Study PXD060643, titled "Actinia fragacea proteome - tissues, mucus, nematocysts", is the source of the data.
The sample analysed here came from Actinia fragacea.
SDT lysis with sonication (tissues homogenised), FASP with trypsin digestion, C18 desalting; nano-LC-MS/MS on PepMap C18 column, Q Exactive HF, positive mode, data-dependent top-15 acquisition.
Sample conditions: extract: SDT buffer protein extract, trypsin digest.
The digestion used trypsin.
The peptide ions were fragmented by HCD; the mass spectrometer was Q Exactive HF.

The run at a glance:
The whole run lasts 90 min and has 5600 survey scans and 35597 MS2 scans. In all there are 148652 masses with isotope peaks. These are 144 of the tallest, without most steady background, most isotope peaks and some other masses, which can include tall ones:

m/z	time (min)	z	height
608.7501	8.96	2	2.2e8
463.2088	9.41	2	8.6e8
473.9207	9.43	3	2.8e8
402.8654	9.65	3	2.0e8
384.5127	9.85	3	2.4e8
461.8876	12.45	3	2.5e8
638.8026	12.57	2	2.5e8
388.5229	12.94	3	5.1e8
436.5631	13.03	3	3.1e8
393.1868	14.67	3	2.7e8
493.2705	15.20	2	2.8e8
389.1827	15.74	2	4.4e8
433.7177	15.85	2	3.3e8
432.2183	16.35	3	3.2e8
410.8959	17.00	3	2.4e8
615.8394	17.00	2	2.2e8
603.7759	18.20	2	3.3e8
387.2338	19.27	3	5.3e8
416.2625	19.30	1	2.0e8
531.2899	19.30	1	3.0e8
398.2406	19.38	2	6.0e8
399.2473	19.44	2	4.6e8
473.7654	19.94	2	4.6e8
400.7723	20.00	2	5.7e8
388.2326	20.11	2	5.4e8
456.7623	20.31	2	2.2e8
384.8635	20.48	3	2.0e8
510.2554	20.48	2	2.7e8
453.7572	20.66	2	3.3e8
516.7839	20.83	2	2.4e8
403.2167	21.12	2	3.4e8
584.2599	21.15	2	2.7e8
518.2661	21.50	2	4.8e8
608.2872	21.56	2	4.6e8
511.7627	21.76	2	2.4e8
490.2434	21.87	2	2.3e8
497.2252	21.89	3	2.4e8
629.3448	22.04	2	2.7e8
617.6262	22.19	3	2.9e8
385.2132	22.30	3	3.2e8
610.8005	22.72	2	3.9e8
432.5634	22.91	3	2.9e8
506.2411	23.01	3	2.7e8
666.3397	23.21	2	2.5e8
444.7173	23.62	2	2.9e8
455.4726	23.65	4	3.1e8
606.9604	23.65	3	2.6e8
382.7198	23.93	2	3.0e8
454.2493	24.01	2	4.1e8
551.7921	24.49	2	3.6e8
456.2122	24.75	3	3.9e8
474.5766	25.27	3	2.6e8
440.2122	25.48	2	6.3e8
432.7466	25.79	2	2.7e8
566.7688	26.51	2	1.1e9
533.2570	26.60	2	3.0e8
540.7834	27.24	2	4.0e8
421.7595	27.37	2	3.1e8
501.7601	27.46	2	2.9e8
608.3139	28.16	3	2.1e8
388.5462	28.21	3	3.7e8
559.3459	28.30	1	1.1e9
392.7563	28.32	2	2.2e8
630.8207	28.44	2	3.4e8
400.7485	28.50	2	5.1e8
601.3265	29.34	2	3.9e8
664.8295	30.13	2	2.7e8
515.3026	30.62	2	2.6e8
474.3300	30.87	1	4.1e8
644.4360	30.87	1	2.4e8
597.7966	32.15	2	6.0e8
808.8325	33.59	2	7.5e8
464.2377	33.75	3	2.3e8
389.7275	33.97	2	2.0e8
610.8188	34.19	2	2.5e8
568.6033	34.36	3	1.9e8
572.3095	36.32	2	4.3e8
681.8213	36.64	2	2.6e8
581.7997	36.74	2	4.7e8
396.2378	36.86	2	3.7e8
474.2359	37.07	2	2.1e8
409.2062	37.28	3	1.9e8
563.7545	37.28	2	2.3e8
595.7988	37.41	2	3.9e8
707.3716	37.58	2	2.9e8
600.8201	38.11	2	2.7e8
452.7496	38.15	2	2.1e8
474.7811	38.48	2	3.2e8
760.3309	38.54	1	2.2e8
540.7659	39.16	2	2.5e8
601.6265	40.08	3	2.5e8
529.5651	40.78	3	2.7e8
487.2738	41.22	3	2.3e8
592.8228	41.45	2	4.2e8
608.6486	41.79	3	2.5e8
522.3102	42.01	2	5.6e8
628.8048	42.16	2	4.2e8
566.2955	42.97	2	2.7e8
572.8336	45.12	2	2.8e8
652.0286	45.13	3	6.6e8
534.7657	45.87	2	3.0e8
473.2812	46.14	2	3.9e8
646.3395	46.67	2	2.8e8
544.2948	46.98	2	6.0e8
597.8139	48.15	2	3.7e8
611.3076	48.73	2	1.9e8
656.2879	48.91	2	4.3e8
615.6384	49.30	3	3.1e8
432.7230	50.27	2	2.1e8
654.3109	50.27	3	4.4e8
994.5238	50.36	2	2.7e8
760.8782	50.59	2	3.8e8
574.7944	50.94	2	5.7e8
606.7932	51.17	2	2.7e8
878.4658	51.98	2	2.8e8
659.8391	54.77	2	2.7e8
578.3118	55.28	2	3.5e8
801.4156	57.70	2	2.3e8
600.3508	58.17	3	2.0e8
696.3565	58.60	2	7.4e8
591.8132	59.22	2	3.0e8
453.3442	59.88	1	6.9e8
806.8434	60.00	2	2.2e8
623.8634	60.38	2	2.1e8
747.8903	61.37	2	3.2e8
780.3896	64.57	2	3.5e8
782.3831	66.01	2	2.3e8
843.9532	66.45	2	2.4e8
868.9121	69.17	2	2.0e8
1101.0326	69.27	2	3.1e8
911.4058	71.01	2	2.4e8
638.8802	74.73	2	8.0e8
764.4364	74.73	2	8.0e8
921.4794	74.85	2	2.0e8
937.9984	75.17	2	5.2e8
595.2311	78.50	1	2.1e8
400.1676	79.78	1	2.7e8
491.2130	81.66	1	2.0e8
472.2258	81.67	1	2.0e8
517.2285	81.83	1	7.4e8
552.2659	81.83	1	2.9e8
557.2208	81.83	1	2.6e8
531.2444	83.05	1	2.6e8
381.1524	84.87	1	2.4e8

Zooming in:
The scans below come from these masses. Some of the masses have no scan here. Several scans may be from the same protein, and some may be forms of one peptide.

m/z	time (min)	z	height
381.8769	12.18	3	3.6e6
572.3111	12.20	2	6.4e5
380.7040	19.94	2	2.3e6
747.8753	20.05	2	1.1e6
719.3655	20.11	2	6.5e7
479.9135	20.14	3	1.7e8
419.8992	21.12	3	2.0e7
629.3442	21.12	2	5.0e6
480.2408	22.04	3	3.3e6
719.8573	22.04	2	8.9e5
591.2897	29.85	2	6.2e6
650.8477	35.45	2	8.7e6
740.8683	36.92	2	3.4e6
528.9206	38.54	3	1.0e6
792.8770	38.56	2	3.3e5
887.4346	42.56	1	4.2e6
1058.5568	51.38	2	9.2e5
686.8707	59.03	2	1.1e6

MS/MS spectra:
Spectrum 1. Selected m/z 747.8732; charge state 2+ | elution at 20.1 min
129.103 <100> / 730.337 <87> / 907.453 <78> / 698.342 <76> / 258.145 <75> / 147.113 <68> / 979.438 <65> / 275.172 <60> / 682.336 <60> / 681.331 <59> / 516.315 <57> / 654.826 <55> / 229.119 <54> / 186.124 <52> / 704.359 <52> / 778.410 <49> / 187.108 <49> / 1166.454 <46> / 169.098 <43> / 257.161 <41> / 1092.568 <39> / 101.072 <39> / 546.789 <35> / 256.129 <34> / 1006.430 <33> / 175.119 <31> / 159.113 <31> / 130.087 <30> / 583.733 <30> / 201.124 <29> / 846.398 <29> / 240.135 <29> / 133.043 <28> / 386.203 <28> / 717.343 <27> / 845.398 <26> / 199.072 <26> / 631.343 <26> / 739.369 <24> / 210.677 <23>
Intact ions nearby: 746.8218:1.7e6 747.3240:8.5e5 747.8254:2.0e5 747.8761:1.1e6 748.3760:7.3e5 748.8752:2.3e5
Shortlist: {"VSSEK(cam)EFDLQQK": "75%"}
Protein: Major antigen-like (LOC116302485, A0A6P8ILG1, Actinia tenebrosa), if the peptide is right
Identified fragments: 101.072 imm Q; 129.103 y1-H2O+; 130.087 y1-NH3+; 147.113 y1+; 159.113 a2+; 169.098 b2-H2O+; 187.108 b2+; 201.124 internal-DL-CO; 229.119 internal-DL; 256.129 b3-H2O+; 257.161 y2-H2O+; 258.145 y2-NH3+; 275.172 y2+; 386.203 y3-NH3+; 516.315 y4+; 546.789 y8++; 631.343 y5+; 654.826 y10++; 698.342 y11++; 717.343 b6+; 739.369 parent-NH3++; 778.410 y6+; 846.398 b7-H2O+; 907.453 y7+; 979.438 b8+; 1092.568 y8+

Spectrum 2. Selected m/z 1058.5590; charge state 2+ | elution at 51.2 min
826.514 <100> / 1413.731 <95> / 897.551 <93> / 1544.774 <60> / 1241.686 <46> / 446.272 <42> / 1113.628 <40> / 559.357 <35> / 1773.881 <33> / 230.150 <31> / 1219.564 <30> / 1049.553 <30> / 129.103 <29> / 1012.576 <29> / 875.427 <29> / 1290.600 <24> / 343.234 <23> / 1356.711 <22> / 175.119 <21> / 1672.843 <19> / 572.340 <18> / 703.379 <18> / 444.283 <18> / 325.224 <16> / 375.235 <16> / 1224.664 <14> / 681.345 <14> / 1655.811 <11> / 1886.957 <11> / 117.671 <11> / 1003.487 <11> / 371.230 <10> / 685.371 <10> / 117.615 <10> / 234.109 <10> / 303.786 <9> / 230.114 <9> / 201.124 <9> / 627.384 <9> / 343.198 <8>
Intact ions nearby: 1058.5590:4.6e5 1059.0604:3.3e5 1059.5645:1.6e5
Shortlist: no peptide assigned

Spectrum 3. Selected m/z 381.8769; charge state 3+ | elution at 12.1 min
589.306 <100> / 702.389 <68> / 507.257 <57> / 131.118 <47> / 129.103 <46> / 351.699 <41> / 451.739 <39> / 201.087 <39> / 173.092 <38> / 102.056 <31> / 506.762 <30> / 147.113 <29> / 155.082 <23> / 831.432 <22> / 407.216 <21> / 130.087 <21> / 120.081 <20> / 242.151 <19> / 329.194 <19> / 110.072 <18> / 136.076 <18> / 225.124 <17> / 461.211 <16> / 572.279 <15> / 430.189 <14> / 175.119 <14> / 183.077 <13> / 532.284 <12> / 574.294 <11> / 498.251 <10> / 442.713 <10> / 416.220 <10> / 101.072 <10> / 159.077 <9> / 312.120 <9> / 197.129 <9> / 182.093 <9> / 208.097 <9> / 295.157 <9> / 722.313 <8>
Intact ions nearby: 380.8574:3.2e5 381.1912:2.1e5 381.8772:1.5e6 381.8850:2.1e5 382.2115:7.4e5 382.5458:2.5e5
Shortlist: {"LQAELGNRDK": "99%"}
Protein: Major antigen-like (LOC116302485, A0A6P8ILG1, Actinia tenebrosa)
Identified fragments: 101.072 imm Q; 102.056 imm E; 129.103 y1-H2O+; 130.087 y1-NH3+; 147.113 y1+; 173.092 internal-AE-CO; 183.077 internal-AE-H2O; 201.087 internal-AE; 225.124 b2-NH3+; 242.151 b2+; 295.157 y5++; 351.699 y6++; 407.216 y7-H2O++; 416.220 y7++; 451.739 y8++; 506.762 y9-H2O++; 507.257 y9-NH3++; 532.284 y4+; 572.279 y5-NH3+; 589.306 y5+; 702.389 y6+; 831.432 y7+

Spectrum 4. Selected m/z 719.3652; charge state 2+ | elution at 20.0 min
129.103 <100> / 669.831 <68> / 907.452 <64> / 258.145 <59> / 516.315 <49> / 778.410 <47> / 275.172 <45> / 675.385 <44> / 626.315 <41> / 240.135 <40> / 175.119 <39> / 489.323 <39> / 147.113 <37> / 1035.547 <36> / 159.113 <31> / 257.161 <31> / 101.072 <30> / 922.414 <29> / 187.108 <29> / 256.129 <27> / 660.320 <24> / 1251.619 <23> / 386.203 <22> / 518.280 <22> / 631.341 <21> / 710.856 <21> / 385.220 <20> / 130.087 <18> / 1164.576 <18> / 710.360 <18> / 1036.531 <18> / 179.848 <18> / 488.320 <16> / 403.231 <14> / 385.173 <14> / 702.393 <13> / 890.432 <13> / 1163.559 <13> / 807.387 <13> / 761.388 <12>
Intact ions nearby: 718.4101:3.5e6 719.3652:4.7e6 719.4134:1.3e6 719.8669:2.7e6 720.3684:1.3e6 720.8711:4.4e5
Shortlist: {"VSSEKEFDLQQK": "99%"}
Protein: Major antigen-like (LOC116302485, A0A6P8ILG1, Actinia tenebrosa)
Identified fragments: 101.072 imm Q; 129.103 y1-H2O+; 130.087 y1-NH3+; 147.113 y1+; 159.113 a2+; 187.108 b2+; 256.129 b3-H2O+; 257.161 y2-H2O+; 258.145 y2-NH3+; 275.172 y2+; 385.173 b4-H2O+; 385.220 y3-H2O+; 386.203 y3-NH3+; 403.231 y3+; 516.315 y4+; 518.280 y8++; 626.315 y10++; 631.341 y5+; 660.320 b6+; 669.831 y11++; 710.360 parent-H2O++; 710.856 parent-NH3++; 761.388 y6-NH3+; 778.410 y6+; 807.387 b7+; 890.432 y7-NH3+; 907.452 y7+; 922.414 b8+; 1035.547 y8+; 1163.559 b10+; 1251.619 y10+

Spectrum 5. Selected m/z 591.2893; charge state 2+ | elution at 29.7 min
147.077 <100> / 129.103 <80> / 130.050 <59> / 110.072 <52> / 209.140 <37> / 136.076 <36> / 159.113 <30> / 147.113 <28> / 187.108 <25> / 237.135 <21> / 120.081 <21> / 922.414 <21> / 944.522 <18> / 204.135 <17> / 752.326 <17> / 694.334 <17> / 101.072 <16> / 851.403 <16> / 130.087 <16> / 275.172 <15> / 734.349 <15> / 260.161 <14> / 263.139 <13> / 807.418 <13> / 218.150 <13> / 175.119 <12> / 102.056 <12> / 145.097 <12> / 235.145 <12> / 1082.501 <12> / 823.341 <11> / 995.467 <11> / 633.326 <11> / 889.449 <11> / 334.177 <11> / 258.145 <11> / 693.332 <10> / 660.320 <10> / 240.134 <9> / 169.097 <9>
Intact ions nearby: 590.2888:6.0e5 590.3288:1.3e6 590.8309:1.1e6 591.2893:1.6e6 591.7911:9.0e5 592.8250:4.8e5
Compared with scan 4, the neutral mass is about 256.15 Da lighter. The peaks in common include scan 4's b2+, b6+ and b8+. Moved by the same mass: scan 4's y3+ to 147.077 (y1+ here), y4+ to 260.161 (y2+ here), y10+ to 995.467 (y8+ here).
Shortlist: {"VSSEKEFDLQ": "99%"}
Protein: Major antigen-like (LOC116302485, A0A6P8ILG1, Actinia tenebrosa)
Identified fragments: 101.072 imm Q; 102.056 imm E; 120.081 imm F; 130.050 y1-NH3+; 147.077 y1+; 159.113 a2+; 169.097 b2-H2O+; 187.108 b2+; 260.161 y2+; 660.320 b6+; 922.414 b8+; 995.467 y8+; 1082.501 y9+

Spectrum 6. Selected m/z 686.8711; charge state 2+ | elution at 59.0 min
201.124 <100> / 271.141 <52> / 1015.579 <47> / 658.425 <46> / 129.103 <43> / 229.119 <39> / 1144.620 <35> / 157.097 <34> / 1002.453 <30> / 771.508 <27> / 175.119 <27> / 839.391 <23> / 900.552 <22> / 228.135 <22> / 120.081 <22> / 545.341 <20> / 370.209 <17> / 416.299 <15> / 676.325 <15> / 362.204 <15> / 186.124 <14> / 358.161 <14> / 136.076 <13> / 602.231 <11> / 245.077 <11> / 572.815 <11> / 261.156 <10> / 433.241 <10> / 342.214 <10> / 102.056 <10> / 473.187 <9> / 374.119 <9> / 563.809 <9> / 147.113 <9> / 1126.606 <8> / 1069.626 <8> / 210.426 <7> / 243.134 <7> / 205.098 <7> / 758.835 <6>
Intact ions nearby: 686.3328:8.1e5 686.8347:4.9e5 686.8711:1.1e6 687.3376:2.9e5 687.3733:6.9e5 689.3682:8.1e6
Shortlist: unassigned

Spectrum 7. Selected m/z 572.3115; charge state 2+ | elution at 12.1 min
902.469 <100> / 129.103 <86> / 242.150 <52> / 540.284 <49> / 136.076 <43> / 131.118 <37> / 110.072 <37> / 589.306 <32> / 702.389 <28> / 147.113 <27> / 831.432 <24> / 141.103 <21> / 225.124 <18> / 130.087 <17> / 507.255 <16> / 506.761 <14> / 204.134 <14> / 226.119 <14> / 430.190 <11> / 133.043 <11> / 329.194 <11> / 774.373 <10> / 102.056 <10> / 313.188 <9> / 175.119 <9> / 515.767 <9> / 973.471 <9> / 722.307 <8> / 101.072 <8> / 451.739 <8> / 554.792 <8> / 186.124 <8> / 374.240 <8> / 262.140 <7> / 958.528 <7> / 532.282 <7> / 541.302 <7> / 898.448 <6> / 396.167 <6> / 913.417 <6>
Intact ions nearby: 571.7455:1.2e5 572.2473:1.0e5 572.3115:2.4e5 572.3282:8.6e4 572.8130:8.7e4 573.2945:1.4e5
The same neutral mass as scan 3, at another charge and at about the same time. Shared peaks include scan 3's b2+, y1+, y4+, y5+, y6+, y7+ and y8++.
Shortlist: {"LQAELGNRDK": "99%"}
Protein: Major antigen-like (LOC116302485, A0A6P8ILG1, Actinia tenebrosa)
Identified fragments: 101.072 imm Q; 102.056 imm E; 129.103 y1-H2O+; 130.087 y1-NH3+; 147.113 y1+; 225.124 b2-NH3+; 242.150 b2+; 262.140 y2+; 313.188 b3+; 451.739 y8++; 506.761 y9-H2O++; 507.255 y9-NH3++; 515.767 y9++; 532.282 y4+; 589.306 y5+; 702.389 y6+; 831.432 y7+; 902.469 y8+

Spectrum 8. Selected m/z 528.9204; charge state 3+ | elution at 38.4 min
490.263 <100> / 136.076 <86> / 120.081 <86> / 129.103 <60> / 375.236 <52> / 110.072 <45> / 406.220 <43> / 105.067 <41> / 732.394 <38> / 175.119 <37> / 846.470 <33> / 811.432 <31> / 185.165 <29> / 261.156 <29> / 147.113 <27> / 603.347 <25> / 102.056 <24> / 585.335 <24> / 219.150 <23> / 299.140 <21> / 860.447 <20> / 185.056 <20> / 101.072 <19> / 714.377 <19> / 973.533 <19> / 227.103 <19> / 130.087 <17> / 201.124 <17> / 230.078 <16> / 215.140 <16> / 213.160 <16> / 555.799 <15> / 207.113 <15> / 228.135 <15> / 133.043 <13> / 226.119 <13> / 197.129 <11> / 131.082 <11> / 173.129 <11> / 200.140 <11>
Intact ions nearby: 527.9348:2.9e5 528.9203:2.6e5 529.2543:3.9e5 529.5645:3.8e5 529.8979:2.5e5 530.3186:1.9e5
Shortlist: {"DNNMHIQELN(deam)SLR": "99%"}
Protein: Major antigen-like (LOC116302485, A0A6P8ILG1, Actinia tenebrosa)
Identified fragments: 101.072 imm Q; 102.056 imm E; 110.072 imm H; 175.119 y1+; 230.078 b2+; 375.236 y3+; 490.263 y4+; 555.799 y9++; 585.335 y5-H2O+; 603.347 y5+; 714.377 y6-H2O+; 732.394 y6+; 860.447 y7+; 973.533 y8+

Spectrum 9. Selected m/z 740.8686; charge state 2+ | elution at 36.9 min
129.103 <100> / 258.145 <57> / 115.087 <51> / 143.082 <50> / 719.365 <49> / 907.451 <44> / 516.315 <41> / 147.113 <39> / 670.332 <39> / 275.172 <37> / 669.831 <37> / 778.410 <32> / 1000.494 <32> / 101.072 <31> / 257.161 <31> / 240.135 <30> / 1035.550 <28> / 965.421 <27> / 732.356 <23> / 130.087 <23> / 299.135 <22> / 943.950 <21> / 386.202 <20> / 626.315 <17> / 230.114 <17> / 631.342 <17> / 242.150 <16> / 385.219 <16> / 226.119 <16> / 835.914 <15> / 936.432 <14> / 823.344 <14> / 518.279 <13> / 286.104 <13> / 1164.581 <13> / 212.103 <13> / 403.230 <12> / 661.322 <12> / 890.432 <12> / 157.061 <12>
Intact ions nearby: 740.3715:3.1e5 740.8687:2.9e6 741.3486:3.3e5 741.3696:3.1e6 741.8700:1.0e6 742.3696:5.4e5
Relative to scan 4, the neutral mass is about 43.01 Da heavier. Recurring here: that scan's y4+, y5+, y6+, y7+, y8+, y8++, y10++ and y11++. Moved by the same mass: that scan's b2+ to 230.114, b8+ to 965.421.
Shortlist: {"(carb)-VSSEKEFDLQQK": "90%"}
Protein: Major antigen-like (LOC116302485, A0A6P8ILG1, Actinia tenebrosa)
Identified fragments: 101.072 imm Q; 115.087 a1+; 129.103 y1-H2O+; 130.087 y1-NH3+; 143.082 b1+; 147.113 y1+; 212.103 b2-H2O+; 230.114 b2+; 242.150 internal-LQ; 257.161 y2-H2O+; 258.145 y2-NH3+; 275.172 y2+; 299.135 b3-H2O+; 385.219 y3-H2O+; 386.202 y3-NH3+; 403.230 y3+; 516.315 y4+; 518.279 y8++; 626.315 y10++; 631.342 y5+; 661.322 y11-NH3++; 669.831 y11++; 670.332 y11++ M+1; 732.356 parent-NH3++; 778.410 y6+; 890.432 y7-NH3+; 907.451 y7+; 965.421 b8+; 1035.550 y8+; 1164.581 y9+

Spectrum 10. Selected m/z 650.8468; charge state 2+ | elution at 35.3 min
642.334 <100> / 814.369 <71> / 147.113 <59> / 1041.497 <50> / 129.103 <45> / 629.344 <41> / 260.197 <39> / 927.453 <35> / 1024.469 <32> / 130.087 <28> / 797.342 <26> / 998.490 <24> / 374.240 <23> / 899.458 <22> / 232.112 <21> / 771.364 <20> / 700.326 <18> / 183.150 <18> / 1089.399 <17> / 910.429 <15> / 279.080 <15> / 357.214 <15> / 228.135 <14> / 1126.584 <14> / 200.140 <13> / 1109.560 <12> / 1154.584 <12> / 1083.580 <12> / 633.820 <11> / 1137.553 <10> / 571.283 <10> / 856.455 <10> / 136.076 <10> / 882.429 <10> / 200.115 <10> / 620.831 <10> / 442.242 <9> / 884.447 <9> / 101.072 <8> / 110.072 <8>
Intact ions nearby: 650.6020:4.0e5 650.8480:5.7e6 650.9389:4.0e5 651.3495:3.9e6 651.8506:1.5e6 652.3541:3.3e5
Shortlist: {"(carb)-RLEEENINLK": "80%"}
Protein: Major antigen-like (LOC116302485, A0A6P8ILG1, Actinia tenebrosa), if the peptide is right
Identified fragments: 129.103 y1-H2O+; 130.087 y1-NH3+; 147.113 y1+; 200.115 b1+; 200.140 internal-NI-CO; 228.135 internal-NI; 260.197 y2+; 357.214 y3-NH3+; 374.240 y3+; 442.242 b3+; 571.283 b4+; 642.334 parent-NH3++; 700.326 b5+; 797.342 b6-NH3+; 814.369 b6+; 899.458 a7+; 910.429 b7-NH3+; 927.453 b7+; 1024.469 b8-NH3+; 1041.497 b8+; 1126.584 a9+; 1137.553 b9-NH3+; 1154.584 b9+

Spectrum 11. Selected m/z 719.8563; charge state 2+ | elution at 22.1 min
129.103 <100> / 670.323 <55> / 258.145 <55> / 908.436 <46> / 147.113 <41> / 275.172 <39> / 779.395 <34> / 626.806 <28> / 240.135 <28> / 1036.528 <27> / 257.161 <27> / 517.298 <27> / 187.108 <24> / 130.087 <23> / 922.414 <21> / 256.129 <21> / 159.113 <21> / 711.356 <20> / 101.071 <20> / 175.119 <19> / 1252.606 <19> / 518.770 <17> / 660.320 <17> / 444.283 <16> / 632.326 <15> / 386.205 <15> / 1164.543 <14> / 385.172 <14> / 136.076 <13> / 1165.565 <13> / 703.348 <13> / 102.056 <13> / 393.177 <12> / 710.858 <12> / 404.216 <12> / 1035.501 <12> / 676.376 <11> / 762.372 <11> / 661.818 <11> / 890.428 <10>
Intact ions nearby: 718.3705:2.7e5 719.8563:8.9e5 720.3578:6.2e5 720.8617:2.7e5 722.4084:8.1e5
Relative to scan 4, this peptide measures about 0.98 Da heavier. The peaks in common include that scan's b2+, b6+, b8+, y1+ and y2+. Shifted by that mass: scan 4's b10+ to 1164.543, y3+ to 404.216, y4+ to 517.298, y5+ to 632.326, y6+ to 779.395.
Shortlist: {"VSSEKEFDLQ(deam)QK": "99%"}
Protein: Major antigen-like (LOC116302485, A0A6P8ILG1, Actinia tenebrosa)
Identified fragments: 101.071 imm Q; 102.056 imm E; 129.103 y1-H2O+; 130.087 y1-NH3+; 147.113 y1+; 159.113 a2+; 187.108 b2+; 256.129 b3-H2O+; 257.161 y2-H2O+; 258.145 y2-NH3+; 275.172 y2+; 385.172 b4-H2O+; 386.205 y3-H2O+; 404.216 y3+; 517.298 y4+; 518.770 y8++; 626.806 y10++; 632.326 y5+; 660.320 b6+; 670.323 y11++; 710.858 parent-H2O++; 711.356 parent-H2O++ M+1; 762.372 y6-NH3+; 779.395 y6+; 890.428 y7-H2O+; 908.436 y7+; 922.414 b8+; 1035.501 b9+; 1036.528 y8+; 1164.543 b10+; 1165.565 y9+; 1252.606 y10+

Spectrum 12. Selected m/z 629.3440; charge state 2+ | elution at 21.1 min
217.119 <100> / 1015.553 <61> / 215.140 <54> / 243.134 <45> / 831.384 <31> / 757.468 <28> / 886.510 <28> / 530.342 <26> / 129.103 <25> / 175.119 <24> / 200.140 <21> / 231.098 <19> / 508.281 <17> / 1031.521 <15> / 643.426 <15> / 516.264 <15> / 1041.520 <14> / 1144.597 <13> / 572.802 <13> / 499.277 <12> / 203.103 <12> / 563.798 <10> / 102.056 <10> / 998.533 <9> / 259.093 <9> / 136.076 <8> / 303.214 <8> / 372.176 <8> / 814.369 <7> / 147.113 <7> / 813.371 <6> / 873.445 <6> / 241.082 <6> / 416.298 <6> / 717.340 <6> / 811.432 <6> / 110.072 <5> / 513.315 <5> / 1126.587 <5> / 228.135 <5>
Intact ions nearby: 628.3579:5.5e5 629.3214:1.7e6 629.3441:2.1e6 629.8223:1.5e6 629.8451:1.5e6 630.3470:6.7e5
Shortlist: {"LEEENINLKR": "99%"}
Protein: Major antigen-like (LOC116302485, A0A6P8ILG1, Actinia tenebrosa)
Identified fragments: 102.056 imm E; 175.119 y1+; 200.140 internal-NI-CO; 215.140 a2+; 228.135 internal-NI; 231.098 internal-EE-CO; 241.082 internal-EE-H2O; 243.134 b2+; 259.093 internal-EE; 303.214 y2+; 372.176 b3+; 416.298 y3+; 499.277 y8-H2O++; 508.281 y8++; 513.315 y4-NH3+; 530.342 y4+; 563.798 y9-H2O++; 572.802 y9++; 643.426 y5+; 757.468 y6+; 886.510 y7+; 998.533 y8-NH3+; 1015.553 y8+; 1126.587 y9-H2O+; 1144.597 y9+

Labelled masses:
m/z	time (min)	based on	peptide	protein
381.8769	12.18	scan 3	LQAELGNRDK	Major antigen-like (A0A6P8ILG1)
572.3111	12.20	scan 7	LQAELGNRDK	Major antigen-like (A0A6P8ILG1)
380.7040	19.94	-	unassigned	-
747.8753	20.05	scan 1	VSSEK(cam)EFDLQQK (uncertain)	Major antigen-like (A0A6P8ILG1), if the peptide is right
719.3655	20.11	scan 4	VSSEKEFDLQQK	Major antigen-like (A0A6P8ILG1)
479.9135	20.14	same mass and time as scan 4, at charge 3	VSSEKEFDLQQK	Major antigen-like (A0A6P8ILG1)
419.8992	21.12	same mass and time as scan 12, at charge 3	LEEENINLKR	Major antigen-like (A0A6P8ILG1)
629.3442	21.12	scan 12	LEEENINLKR	Major antigen-like (A0A6P8ILG1)
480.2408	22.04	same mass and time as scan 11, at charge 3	VSSEKEFDLQ(deam)QK	Major antigen-like (A0A6P8ILG1)
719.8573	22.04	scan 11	VSSEKEFDLQ(deam)QK	Major antigen-like (A0A6P8ILG1)
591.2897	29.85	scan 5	VSSEKEFDLQ	Major antigen-like (A0A6P8ILG1)
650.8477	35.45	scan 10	(carb)-RLEEENINLK (uncertain)	Major antigen-like (A0A6P8ILG1), if the peptide is right
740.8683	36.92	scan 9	(carb)-VSSEKEFDLQQK	Major antigen-like (A0A6P8ILG1)
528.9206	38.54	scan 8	DNNMHIQELN(deam)SLR	Major antigen-like (A0A6P8ILG1)
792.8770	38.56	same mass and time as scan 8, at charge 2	DNNMHIQELN(deam)SLR	Major antigen-like (A0A6P8ILG1)
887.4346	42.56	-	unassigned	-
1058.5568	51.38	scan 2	unassigned	-
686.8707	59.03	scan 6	unassigned	-

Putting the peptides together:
- Scans 3, 4, 5, 7, 8, 9, 11 and 12: 5 peptides of Major antigen-like (LOC116302485, A0A6P8ILG1, Actinia tenebrosa). These scans cover residues 1583-1592, 1603-1614, 1683-1692 and 1741-1753 of its 2835 residues. Scans 1 and 10 may belong here too.